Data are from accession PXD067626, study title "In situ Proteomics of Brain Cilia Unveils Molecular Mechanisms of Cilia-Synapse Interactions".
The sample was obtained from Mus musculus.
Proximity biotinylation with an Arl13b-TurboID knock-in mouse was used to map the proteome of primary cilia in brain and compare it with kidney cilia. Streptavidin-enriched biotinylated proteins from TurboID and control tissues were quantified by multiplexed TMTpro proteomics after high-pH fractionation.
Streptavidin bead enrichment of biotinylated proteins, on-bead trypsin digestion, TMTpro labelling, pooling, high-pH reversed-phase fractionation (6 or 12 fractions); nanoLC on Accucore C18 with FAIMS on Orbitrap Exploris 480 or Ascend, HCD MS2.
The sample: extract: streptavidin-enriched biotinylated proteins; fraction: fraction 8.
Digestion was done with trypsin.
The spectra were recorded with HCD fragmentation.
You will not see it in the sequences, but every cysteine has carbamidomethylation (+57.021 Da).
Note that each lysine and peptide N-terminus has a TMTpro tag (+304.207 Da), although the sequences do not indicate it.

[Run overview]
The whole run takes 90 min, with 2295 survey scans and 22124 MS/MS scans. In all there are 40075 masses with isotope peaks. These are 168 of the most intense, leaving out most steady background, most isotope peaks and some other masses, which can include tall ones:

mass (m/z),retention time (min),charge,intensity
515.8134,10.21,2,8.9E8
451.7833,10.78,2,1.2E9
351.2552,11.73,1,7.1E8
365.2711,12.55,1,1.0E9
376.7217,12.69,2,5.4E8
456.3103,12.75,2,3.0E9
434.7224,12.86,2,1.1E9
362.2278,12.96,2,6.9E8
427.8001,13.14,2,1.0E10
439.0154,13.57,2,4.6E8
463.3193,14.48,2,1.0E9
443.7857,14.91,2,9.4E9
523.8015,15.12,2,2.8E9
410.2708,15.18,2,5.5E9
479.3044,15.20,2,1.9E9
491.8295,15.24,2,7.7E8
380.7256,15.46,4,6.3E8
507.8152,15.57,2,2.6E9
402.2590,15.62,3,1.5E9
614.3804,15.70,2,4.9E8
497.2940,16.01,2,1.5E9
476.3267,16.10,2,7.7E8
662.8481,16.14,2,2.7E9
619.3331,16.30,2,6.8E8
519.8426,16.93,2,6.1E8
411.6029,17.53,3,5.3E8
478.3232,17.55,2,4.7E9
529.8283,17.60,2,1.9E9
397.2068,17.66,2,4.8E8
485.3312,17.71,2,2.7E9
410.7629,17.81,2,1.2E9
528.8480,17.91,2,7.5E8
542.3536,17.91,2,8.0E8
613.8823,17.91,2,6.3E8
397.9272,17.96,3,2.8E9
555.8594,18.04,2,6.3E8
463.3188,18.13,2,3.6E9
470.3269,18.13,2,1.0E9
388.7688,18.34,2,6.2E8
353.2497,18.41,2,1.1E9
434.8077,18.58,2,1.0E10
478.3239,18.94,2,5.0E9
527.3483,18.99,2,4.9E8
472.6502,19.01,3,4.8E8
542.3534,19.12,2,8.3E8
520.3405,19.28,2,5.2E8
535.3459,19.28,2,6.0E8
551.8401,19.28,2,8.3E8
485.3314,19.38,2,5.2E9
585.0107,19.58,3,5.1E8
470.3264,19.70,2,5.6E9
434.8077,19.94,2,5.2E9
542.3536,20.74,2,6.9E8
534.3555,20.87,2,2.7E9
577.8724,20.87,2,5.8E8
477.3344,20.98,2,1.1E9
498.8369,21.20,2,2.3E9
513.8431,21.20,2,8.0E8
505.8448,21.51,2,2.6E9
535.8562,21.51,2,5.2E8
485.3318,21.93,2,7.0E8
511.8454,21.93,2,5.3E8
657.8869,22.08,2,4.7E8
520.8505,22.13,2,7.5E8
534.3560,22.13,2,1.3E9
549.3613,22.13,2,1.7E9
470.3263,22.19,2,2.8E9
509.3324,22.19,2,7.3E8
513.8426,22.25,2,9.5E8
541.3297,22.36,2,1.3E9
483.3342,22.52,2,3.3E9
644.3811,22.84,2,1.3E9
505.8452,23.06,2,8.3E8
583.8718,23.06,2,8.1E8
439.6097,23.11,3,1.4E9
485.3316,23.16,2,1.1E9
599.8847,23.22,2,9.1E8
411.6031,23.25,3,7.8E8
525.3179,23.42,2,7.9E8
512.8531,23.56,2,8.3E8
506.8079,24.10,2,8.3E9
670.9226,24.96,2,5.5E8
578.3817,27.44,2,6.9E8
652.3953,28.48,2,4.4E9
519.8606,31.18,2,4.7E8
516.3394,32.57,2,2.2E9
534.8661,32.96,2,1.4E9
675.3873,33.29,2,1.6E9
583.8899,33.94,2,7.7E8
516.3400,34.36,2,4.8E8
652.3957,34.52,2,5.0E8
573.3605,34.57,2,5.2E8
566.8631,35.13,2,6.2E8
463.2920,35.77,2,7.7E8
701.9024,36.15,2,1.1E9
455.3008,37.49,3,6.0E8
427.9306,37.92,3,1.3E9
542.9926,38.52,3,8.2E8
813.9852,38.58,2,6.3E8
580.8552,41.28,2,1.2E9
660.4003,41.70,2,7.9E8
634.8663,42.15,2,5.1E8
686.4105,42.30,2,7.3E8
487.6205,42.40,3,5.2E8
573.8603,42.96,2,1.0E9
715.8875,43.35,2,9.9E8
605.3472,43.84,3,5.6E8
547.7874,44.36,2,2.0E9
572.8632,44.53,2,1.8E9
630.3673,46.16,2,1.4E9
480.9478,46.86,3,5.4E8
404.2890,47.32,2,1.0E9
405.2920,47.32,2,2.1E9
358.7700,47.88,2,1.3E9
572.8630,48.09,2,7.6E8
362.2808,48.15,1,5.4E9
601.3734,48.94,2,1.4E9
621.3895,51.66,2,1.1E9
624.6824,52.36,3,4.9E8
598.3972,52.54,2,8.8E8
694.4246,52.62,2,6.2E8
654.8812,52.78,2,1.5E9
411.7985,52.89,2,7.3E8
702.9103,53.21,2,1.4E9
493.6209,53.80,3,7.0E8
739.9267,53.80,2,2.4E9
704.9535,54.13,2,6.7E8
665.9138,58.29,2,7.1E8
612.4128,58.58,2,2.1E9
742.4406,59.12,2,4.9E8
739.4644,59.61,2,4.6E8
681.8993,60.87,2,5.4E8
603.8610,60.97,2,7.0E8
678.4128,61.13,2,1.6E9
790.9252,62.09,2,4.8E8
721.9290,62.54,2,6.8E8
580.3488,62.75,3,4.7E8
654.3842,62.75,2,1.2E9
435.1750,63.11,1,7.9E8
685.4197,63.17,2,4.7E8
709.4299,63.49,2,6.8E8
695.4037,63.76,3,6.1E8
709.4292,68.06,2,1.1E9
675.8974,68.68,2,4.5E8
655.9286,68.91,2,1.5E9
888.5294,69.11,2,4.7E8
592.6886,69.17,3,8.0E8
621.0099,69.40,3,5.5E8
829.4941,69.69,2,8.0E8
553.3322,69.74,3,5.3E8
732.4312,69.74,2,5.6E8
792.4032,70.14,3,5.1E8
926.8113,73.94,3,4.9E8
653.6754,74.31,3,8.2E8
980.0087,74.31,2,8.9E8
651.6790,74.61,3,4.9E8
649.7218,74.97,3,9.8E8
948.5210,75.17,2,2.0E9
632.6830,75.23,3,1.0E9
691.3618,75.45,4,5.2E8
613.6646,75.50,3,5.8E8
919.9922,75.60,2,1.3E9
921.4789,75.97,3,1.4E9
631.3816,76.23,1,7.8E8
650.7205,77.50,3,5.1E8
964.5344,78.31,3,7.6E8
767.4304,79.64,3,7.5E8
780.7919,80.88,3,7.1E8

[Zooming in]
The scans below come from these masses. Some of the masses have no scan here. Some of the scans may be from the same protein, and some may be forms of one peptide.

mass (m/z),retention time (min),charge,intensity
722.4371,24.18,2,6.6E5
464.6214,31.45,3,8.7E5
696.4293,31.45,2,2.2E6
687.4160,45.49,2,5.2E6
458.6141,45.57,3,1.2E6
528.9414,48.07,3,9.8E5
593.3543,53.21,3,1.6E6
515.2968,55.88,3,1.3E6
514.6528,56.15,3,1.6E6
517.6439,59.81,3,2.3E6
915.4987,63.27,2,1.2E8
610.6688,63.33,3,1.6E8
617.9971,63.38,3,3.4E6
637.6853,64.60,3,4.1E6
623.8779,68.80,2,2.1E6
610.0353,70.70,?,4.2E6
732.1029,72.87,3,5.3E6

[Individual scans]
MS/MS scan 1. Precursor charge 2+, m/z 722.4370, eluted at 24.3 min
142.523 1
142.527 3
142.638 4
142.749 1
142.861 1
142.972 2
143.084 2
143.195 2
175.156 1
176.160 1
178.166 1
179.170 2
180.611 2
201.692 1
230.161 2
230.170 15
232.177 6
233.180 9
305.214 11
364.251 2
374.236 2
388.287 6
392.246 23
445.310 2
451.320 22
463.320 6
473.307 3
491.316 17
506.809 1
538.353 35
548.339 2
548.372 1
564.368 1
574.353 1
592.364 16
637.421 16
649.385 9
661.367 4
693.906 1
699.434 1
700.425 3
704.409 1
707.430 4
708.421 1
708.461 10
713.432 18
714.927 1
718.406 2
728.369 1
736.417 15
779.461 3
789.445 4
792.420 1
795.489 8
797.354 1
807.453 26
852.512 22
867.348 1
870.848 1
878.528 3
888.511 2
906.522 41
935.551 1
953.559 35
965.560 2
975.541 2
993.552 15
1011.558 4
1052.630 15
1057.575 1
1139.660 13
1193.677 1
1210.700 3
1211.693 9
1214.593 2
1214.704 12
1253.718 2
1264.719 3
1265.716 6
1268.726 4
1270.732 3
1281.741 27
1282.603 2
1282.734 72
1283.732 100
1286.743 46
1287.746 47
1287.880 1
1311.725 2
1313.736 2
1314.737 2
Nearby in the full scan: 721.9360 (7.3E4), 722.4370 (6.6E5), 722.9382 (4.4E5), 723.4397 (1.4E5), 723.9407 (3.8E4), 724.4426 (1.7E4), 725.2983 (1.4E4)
Possible peptides:
#1 SVTGSAVSK (0.99)
Matched peaks: 906.522 b7; 953.559 y7; 538.353 y2; 807.453 b6; 392.246 b1; 451.320 y1; 852.512 y6; 713.432 p-18^2; 491.316 b2; 592.364 b3; 637.421 y3; 1052.630 y8; 993.552 b8; 736.417 b5; 305.214 cleaved tag; 708.461 y4; 649.385 b4; 795.489 y5; 463.320 a2; 789.445 b6-18; 779.461 a6; 878.528 a7; 473.307 b2-18; 718.406 b5-18; 364.251 a1; 975.541 b8-18; 888.511 b7-18; 965.560 a8; 935.551 y7-18; 708.421 a5; 564.368 a3; 574.353 b3-18

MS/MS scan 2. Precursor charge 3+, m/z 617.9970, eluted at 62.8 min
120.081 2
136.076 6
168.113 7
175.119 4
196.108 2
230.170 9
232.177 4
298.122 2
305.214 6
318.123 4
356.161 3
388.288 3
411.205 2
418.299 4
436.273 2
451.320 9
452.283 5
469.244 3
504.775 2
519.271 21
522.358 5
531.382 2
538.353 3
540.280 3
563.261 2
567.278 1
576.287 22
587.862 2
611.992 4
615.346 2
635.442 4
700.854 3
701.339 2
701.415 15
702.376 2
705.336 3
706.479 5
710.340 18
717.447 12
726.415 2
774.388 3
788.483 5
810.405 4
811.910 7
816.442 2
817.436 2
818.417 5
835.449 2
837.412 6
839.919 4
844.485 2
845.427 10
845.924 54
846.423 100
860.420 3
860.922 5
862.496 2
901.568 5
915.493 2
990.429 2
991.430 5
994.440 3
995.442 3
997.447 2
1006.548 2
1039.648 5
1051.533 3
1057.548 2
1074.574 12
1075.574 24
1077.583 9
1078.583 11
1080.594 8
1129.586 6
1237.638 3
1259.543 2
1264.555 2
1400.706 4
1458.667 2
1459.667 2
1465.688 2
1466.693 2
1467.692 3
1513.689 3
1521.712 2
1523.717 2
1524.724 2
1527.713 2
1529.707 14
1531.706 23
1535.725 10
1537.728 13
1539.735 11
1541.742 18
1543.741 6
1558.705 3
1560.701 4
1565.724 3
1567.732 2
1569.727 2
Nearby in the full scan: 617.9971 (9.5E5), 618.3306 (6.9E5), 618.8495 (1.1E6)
Possible peptides:
#1 FYSVNVDYSK and a sodium ion in place of a proton (+21.982 Da), position not fixed by the fragments (0.40)
#2 none of these (0.60)
Matched peaks: 701.415 y3; 451.320 y1; 136.076 imm(Y); 305.214 cleaved tag; 452.283 b1; 611.992 p-18^3; 1400.706 y9; 700.854 y9^2; 538.353 y2; 1237.638 y8; 1051.533 y6; 615.346 b2; 915.493 b5; 120.081 imm(F); 411.205 y4-17^2; 702.376 b3

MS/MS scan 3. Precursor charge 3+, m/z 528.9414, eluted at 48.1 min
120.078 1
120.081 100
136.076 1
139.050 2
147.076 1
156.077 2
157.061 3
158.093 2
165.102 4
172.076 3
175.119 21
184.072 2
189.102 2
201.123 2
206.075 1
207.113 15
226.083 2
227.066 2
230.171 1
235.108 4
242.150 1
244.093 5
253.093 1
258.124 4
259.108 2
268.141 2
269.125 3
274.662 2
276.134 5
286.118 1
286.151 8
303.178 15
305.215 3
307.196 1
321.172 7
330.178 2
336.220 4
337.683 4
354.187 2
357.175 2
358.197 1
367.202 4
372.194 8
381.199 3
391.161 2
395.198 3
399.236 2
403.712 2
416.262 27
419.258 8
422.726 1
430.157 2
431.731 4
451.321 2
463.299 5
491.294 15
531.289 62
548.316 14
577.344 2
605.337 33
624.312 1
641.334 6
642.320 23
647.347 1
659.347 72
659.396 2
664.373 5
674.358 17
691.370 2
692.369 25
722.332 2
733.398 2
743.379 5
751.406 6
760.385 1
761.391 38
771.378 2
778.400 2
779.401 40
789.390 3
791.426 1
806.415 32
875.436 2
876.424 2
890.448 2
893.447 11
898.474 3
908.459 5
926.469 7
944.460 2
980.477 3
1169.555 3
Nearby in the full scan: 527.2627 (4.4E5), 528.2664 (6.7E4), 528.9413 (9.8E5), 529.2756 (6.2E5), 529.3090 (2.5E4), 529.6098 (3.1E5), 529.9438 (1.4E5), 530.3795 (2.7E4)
Possible peptides:
#1 WGGSSFQDIQR (0.99)
Matched peaks: 120.081 imm(F); 659.347 y5; 531.289 y4; 779.401 b5; 761.391 b5-18; 605.337 b3; 806.415 y6; 416.262 y3; 692.369 b4; 642.320 y5-17; 175.119 y1; 674.358 b4-18; 491.294 b1; 207.113 int(SF-28); 303.178 y2; 548.316 b2; 893.447 y7; 286.151 y2-17; 926.469 b6; 321.172 y5-18^2; 641.334 y5-18; 751.406 a5; 664.373 a4; 276.134 int(FQ); 908.459 b6-18; 244.093 int(QD); 463.299 a1; 235.108 int(SF); 980.477 y8; 898.474 a6; 789.390 y6-17; 305.215 cleaved tag; 1169.555 b8; 395.198 y6-17^2; 403.712 y6^2; 875.436 y7-18; 876.424 y7-17; 330.178 y5^2; 357.175 int(QDI); 391.161 int(FQD); 158.093 y1-17; 577.344 a3; 399.236 y3-17; 242.150 int(IQ)

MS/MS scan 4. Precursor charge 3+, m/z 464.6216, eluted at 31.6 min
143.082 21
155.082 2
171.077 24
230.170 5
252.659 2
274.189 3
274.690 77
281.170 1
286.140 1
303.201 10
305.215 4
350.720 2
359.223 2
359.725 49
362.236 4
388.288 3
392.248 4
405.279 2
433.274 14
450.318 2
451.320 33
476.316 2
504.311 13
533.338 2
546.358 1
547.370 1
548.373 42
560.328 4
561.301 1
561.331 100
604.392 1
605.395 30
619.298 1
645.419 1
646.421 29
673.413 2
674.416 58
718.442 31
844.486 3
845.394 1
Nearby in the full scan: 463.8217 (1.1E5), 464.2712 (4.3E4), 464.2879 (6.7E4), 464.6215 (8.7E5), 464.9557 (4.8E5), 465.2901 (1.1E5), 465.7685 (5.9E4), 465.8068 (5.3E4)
Possible peptides:
#1 GAAGLP[Oxidation]GPK (0.90)
Matched peaks: 561.331 b4; 274.690 y2^2; 674.416 b5; 359.725 y4^2; 548.373 y2; 451.320 y1; 718.442 y4; 605.395 y3; 646.421 a5; 171.077 int(P[Oxidation]G); 143.082 int(AA); 433.274 b2; 504.311 b3; 303.201 y3^2; 305.215 cleaved tag; 362.236 b1; 844.486 b7; 405.279 a2; 533.338 a4; 155.082 int(GP); 476.316 a3

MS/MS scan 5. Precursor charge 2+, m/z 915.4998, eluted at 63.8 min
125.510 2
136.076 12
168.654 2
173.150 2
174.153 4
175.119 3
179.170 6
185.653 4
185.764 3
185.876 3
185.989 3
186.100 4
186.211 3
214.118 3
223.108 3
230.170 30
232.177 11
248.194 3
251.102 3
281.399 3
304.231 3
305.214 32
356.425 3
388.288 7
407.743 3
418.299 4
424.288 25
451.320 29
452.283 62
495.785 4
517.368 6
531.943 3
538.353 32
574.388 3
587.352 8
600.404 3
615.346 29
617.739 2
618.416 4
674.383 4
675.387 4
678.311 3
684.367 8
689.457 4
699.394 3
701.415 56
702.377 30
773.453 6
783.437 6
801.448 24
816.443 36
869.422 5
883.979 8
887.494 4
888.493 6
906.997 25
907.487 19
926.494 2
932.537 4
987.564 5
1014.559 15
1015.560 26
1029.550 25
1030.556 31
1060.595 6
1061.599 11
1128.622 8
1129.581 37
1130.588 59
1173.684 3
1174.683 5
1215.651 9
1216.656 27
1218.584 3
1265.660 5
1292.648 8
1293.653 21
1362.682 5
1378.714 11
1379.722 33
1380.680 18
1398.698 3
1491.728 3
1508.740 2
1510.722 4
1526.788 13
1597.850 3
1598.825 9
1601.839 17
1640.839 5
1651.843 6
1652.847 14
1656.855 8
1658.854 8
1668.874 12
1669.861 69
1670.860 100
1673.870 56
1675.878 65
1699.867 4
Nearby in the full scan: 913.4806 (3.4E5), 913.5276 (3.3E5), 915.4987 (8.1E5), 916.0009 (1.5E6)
Possible peptides:
#1 FYSVNVDYSK (0.99)
Matched peaks: 452.283 b1; 701.415 y3; 1129.581 b7; 816.443 y4; 305.214 cleaved tag; 538.353 y2; 1030.556 y6+i; 702.377 b3; 615.346 b2; 451.320 y1; 424.288 a1; 1029.550 y6; 801.448 b4; 1014.559 b6; 136.076 imm(Y); 1378.714 y9; 1215.651 y8; 587.352 a2; 684.367 b3-18; 1292.648 b8; 1128.622 y7; 773.453 a4; 783.437 b4-18; 674.383 a3

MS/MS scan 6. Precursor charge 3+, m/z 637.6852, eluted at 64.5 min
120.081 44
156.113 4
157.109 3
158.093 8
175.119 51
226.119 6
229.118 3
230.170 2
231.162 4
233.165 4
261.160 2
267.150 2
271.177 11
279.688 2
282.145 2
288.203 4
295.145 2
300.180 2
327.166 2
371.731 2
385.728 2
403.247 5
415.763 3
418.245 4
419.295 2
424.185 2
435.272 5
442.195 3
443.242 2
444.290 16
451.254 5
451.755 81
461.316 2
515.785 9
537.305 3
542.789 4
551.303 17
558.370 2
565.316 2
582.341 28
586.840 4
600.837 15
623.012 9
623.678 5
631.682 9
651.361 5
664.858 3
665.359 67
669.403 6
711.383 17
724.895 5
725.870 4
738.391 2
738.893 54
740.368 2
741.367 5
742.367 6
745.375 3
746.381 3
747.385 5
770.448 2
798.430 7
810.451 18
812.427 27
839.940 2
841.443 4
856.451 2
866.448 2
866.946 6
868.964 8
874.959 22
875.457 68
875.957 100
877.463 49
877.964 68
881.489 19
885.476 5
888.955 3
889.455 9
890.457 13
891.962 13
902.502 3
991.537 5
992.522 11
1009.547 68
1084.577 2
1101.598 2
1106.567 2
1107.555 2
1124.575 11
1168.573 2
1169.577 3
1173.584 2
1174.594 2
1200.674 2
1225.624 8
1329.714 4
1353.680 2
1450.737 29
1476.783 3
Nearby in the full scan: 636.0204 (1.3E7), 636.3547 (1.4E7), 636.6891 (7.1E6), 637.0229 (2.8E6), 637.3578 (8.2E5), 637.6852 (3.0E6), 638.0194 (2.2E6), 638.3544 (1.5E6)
Possible peptides:
#1 RPQTDQAVEFFIR (0.99)
Matched peaks: 451.755 b5^2; 1009.547 y8; 665.359 b9^2; 738.893 b10^2; 175.119 y1; 120.081 imm(F); 1450.737 y12; 582.341 y4; 812.427 b11^2; 881.489 y7; 810.451 y6; 711.383 y5; 551.303 b7^2; 600.837 b8^2; 992.522 y8-17; 1124.575 y9; 271.177 y2-17; 631.682 p-18^3; 515.785 b6^2; 868.964 b12^2; 1225.624 y10; 158.093 y1-17; 669.403 b3-17; 226.119 int(PQ); 991.537 y8-18; 885.476 b5-17; 435.272 y3; 231.162 b1^2; 1329.714 b9; 288.203 y2; 725.870 y12^2; 542.789 b7-17^2; 418.245 y3-17; 233.165 int(FI-28); 442.195 int(PQTD); 902.502 b5; 1476.783 b10; 229.118 int(VE); 157.109 y1-18; 424.185 int(EFF); 558.370 b2; 1106.567 y9-18; 267.150 int(FF-28); 295.145 int(FF); 279.688 b2^2; 461.316 b1; 770.448 b4-17; 385.728 b4-17^2; 1084.577 b7-17; 1101.598 b7; 565.316 y4-17; 1107.555 y9-17; 261.160 int(FI); 1353.680 y11; 443.242 b5-17^2; 1200.674 b8; 327.166 int(PQT)

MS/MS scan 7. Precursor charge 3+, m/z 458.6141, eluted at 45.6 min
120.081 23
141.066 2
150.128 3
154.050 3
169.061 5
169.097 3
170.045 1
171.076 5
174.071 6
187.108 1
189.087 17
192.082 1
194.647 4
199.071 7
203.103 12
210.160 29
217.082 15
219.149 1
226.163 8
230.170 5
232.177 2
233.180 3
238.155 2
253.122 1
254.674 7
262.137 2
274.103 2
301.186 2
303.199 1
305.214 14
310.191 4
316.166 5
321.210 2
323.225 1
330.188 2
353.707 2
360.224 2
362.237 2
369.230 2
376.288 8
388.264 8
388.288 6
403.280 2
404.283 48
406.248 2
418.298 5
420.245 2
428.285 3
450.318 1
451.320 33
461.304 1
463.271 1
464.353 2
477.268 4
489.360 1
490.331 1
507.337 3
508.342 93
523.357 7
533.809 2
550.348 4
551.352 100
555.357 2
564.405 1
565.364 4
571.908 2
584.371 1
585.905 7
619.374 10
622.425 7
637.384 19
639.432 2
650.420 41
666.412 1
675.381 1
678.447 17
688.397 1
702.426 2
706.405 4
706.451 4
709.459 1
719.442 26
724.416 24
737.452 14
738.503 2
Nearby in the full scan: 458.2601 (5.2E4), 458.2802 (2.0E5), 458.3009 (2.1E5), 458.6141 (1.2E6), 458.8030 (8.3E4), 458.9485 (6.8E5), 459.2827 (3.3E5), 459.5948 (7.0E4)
Possible peptides:
#1 VFVSEGK (0.99)
Matched peaks: 551.352 b2; 508.342 y2; 404.283 b1; 650.420 b3; 451.320 y1; 719.442 b4-18; 724.416 y4; 120.081 imm(F); 637.384 y3; 189.087 int(SE-28); 217.082 int(SE); 737.452 b4; 305.214 cleaved tag; 619.374 y3-18; 226.163 y1^2; 376.288 a1; 622.425 a3; 523.357 a2; 254.674 y2^2; 199.071 int(SE-18); 310.191 y3-18^2; 706.405 y4-18; 477.268 y6-17^2; 169.097 int(VS-18); 353.707 y4-18^2; 274.103 int(SEG); 490.331 y2-18; 187.108 int(VS); 709.459 a4

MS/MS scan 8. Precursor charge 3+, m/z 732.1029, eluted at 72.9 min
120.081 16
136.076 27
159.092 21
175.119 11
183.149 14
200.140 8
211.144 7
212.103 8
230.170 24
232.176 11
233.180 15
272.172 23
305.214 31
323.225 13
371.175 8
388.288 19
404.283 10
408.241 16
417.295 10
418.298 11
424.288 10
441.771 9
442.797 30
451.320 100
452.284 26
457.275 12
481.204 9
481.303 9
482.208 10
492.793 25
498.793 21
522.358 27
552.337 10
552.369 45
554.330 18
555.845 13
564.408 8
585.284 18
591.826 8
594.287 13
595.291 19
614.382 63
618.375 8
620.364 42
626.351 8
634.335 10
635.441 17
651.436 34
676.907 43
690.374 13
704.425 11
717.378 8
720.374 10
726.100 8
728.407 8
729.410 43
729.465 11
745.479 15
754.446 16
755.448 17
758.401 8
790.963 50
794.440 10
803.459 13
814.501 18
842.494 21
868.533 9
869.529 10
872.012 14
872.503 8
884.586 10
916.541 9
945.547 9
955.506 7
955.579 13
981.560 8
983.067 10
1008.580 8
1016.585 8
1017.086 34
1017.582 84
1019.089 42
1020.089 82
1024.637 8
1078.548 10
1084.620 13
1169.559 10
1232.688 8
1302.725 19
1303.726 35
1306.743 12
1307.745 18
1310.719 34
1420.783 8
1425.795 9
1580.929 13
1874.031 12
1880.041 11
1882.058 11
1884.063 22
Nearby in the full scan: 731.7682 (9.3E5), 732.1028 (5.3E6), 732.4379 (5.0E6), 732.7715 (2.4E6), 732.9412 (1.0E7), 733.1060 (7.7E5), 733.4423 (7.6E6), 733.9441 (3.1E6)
Possible peptides:
#1 FKPEELIDYK (0.99)
Matched peaks: 451.320 y1; 614.382 y2; 790.963 b8^2; 676.907 b6^2; 729.410 y3; 620.364 b5^2; 1310.719 y8; 305.214 cleaved tag; 442.797 b2^2; 136.076 imm(Y); 452.284 b1; 842.494 y4; 120.081 imm(F); 872.012 y9^2; 1580.929 b8; 955.579 y5; 1084.620 y6; 555.845 b4^2; 884.586 b2; 424.288 a1; 872.503 b9^2; 726.100 p-18^3

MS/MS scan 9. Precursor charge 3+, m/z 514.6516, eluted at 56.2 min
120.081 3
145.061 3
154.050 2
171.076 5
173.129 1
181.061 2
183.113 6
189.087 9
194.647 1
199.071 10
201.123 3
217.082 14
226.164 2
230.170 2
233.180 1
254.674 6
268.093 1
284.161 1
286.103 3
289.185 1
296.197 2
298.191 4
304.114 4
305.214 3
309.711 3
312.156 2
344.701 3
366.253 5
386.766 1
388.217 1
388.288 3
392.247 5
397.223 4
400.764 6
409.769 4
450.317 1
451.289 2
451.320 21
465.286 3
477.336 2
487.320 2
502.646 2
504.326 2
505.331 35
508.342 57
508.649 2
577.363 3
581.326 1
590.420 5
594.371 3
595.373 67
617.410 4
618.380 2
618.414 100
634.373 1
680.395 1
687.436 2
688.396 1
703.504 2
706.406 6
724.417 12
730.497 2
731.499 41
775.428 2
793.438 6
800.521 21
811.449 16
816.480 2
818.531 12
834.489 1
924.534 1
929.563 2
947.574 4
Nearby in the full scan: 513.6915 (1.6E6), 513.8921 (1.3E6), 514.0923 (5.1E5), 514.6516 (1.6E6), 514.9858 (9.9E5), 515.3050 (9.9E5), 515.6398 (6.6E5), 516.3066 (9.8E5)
Possible peptides:
#1 VETLSLSGK (0.80)
#2 VTELSLSGK (0.10)
These differ by one swap of neighbours.
Matched peaks for the first candidate: 595.373 y3; 508.342 y2; 505.331 a2; 451.320 y1; 254.674 y2^2; 947.574 b6; 298.191 y3^2; 577.363 y3-18; 305.214 cleaved tag; 816.480 b5-18; 226.164 y1^2; 929.563 b6-18; 508.649 p-18^3; 834.489 b5; 289.185 y3-18^2; 634.373 b3

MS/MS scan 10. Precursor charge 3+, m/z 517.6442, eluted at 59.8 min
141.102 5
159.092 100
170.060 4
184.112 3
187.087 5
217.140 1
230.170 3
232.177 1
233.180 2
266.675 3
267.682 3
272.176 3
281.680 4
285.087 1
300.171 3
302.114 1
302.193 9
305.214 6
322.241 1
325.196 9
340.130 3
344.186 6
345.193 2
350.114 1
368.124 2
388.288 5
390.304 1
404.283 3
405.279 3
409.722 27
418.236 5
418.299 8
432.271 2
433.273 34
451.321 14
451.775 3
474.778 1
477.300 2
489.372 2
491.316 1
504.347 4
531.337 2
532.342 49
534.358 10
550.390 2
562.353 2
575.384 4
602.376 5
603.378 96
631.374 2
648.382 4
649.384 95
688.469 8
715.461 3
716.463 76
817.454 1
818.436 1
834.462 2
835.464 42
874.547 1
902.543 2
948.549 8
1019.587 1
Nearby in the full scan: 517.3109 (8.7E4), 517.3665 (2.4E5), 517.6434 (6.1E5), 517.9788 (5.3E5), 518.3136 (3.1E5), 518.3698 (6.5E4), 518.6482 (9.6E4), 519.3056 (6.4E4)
Possible peptides:
#1 QVALWDT[Dehydrated]K (0.85)
#2 none of these (0.15)
Matched peaks: 159.092 imm(W); 603.378 b3; 649.384 y3; 716.463 b4; 532.342 b2; 835.464 y4; 433.273 b1; 409.722 y4-17^2; 451.321 y1; 534.358 y2; 325.196 y3^2; 948.549 y5; 688.469 a4; 305.214 cleaved tag; 418.236 y4^2; 575.384 a3; 504.347 a2; 272.176 int(LW-28); 267.682 y2^2; 405.279 a1; 300.171 int(LW); 902.543 b5; 631.374 y3-18; 817.454 y4-18; 302.114 int(WD); 874.547 a5; 818.436 y4-17; 474.778 y5^2; 1019.587 y6

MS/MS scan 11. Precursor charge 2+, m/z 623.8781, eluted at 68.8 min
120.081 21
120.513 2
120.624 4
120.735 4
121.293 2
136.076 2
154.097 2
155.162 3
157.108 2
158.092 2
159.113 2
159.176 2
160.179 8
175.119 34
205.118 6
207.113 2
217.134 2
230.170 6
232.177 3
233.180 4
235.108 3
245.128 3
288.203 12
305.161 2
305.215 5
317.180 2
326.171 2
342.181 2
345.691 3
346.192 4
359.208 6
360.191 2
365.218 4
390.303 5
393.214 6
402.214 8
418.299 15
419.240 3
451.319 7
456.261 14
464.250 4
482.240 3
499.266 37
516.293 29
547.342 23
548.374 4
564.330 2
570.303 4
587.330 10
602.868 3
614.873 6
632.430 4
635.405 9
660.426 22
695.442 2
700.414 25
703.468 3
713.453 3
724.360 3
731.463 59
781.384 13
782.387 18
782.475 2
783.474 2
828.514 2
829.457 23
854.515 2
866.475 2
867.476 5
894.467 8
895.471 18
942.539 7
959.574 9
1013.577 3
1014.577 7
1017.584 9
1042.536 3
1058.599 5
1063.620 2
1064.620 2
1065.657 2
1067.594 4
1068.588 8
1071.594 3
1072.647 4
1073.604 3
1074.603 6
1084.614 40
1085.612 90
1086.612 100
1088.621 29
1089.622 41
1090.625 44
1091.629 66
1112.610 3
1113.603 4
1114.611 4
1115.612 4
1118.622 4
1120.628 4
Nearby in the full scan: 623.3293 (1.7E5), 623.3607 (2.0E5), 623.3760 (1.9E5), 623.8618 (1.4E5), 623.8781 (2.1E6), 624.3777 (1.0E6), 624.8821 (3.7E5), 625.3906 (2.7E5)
Possible peptides:
#1 LEIAPPFR (0.99)
Matched peaks: 731.463 b4; 499.266 y4-17; 175.119 y1; 516.293 y4; 700.414 y6; 547.342 b2; 829.457 y7; 660.426 b3; 120.081 imm(F); 418.299 b1; 587.330 y5; 402.214 y3-17; 614.873 p-18^2; 305.215 cleaved tag; 390.303 a1; 1072.647 b7; 632.430 a3; 570.303 y5-17; 713.453 b4-18; 703.468 a4; 419.240 y3; 828.514 b5; 342.181 int(PPF); 158.092 y1-17; 305.161 y2-17; 157.108 y1-18

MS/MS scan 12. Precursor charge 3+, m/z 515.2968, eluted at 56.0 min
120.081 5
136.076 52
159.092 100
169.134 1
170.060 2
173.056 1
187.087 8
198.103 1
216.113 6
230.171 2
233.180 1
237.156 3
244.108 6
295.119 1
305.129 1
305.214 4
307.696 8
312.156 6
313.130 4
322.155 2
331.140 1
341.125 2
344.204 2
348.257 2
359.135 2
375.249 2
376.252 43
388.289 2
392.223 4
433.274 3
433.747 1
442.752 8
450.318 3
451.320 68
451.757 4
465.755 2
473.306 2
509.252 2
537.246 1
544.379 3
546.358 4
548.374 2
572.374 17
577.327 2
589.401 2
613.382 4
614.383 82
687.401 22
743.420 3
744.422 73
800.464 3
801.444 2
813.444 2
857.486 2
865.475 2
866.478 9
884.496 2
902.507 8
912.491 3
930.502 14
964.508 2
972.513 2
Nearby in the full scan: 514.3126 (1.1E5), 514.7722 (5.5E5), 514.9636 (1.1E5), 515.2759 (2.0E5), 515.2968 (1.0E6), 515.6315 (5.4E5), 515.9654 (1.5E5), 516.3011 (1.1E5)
Possible peptides:
#1 APVDGWYK (0.99)
Matched peaks: 159.092 imm(W); 614.383 y2; 744.422 b5; 451.320 y1; 136.076 imm(Y); 376.252 b1; 687.401 b4; 572.374 b3; 930.502 b6; 902.507 a6; 307.696 y2^2; 244.108 int(GW); 216.113 int(GW-28); 312.156 int(PVD); 305.214 cleaved tag; 392.223 y3-17^2; 912.491 b6-18; 544.379 a3; 800.464 y3; 857.486 y4; 348.257 a1; 972.513 y5; 359.135 int(DGW); 473.306 b2; 173.056 int(DG)

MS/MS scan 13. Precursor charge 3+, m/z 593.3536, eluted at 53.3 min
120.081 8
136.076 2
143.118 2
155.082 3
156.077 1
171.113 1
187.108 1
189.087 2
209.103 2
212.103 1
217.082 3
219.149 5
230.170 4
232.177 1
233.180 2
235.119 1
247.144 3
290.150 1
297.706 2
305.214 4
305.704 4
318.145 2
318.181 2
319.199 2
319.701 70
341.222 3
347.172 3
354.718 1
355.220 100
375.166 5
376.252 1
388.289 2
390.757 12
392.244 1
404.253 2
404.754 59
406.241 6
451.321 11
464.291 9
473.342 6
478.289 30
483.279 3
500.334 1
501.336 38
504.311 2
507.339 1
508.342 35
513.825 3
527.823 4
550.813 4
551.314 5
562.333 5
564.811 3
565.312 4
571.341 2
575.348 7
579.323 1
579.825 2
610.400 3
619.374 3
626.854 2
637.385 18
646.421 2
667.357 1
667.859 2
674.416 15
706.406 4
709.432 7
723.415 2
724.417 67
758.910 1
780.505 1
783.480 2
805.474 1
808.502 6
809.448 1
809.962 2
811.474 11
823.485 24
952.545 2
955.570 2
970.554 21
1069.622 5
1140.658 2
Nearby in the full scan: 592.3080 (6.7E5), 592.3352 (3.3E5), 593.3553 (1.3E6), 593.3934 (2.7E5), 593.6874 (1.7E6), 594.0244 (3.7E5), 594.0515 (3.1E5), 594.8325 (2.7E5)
Relative to scan 7, this peptide measures about 404.22 Da heavier. The peaks in common include that scan's y1, y2, y3 and y4. Shifted by that mass: that scan's b1 to 808.502 (b5 here), b2 to 955.570 (b6 here).
Possible peptides:
#1 PVHAVFVSEGK (0.99)
Matched peaks: 355.220 b4^2; 319.701 b3^2; 724.417 y4; 404.754 b5^2; 501.336 b2; 508.342 y2; 478.289 b6^2; 823.485 y5; 970.554 y6; 637.385 y3; 451.321 y1; 120.081 imm(F); 709.432 b4; 473.342 a2; 808.502 b5; 562.333 b8-18^2; 1069.622 y7; 219.149 int(VF-28); 305.214 cleaved tag; 527.823 b7^2; 706.406 y4-18; 619.374 y3-18; 247.144 int(VF); 610.400 a3; 217.082 int(SE); 626.854 b9-18^2; 955.570 b6; 318.181 int(AVF); 1140.658 y8; 571.341 b8^2; 319.199 y3^2; 209.103 int(HA); 143.118 int(AV-28); 952.545 y6-18; 189.087 int(SE-28); 805.474 y5-18; 187.108 int(VS); 780.505 a5; 171.113 int(AV)

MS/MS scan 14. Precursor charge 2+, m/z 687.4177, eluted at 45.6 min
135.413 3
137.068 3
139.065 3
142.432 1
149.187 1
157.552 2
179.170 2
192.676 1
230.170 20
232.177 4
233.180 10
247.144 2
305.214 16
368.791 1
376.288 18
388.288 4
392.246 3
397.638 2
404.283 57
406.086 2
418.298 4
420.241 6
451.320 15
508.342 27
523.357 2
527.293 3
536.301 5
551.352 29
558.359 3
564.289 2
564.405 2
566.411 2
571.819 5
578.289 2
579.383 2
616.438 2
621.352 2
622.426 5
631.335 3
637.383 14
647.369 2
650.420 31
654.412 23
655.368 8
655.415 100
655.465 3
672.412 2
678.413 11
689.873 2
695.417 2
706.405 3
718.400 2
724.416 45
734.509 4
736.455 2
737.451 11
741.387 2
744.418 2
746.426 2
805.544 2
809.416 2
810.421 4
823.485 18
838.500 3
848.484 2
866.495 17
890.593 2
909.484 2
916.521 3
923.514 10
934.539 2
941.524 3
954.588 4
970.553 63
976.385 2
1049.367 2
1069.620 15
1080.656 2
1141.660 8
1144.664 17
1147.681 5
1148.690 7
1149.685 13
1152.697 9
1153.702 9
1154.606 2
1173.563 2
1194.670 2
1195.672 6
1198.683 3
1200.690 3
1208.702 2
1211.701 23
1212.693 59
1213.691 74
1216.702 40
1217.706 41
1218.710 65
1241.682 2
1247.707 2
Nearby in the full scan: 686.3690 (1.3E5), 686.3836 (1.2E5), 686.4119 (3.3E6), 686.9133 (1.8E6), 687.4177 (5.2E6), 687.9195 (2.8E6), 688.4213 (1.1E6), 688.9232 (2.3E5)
Same neutral mass as scan 7, in a different charge state and at about the same time. Shared peaks include that scan's b1, b2, b3, b4, y1, y2, y3 and y4.
Possible peptides:
#1 VFVSEGK (0.99)
Matched peaks: 970.553 y6; 404.283 b1; 724.416 y4; 650.420 b3; 551.352 b2; 508.342 y2; 376.288 a1; 823.485 y5; 866.495 b5; 305.214 cleaved tag; 451.320 y1; 637.383 y3; 737.451 b4; 678.413 p-18^2; 923.514 b6; 622.426 a3; 838.500 a5; 706.405 y4-18; 523.357 a2; 848.484 b5-18

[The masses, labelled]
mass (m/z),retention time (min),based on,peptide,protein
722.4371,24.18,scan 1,SVTGSAVSK,Picalm
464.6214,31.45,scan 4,GAAGLP[Oxidation]GPK,Col1a1
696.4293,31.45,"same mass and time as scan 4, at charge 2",GAAGLP[Oxidation]GPK,Col1a1
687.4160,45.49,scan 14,VFVSEGK,Coro1a
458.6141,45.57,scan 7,VFVSEGK,Coro1a
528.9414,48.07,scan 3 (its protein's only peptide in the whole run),WGGSSFQDIQR,Lgi1 (rests on one peptide)
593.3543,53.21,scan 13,PVHAVFVSEGK,Coro1a
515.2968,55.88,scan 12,APVDGWYK,Prkcg
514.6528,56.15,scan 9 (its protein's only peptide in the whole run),VETLSLSGK (uncertain),"Alg14, if the peptide is right (rests on one peptide)"
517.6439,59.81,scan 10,QVALWDT[Dehydrated]K,Coro1a
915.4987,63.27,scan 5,FYSVNVDYSK,Ndufa4
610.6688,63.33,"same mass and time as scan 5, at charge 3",FYSVNVDYSK,Ndufa4
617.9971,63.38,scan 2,"FYSVNVDYSK, carrying a sodium ion in place of a proton (+21.982 Da) at an undetermined site (only a guess)","Ndufa4, if the peptide is right"
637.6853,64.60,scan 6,RPQTDQAVEFFIR,Smap1
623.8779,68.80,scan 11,LEIAPPFR,Prkcg
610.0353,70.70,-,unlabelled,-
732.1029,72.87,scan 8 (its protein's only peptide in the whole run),FKPEELIDYK,Nme2 (rests on one peptide)

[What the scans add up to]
- Scans 7, 10, 13 and 14: 3 peptides of Coronin-1A (Coro1a, O89053). These scans cover residues 223-233 and 246-253 of its 461 residues.
- Scans 11 and 12: 2 peptides of Protein kinase C gamma type (Prkcg, P63318). These scans cover residues 269-276 and 625-632 of its 697 residues.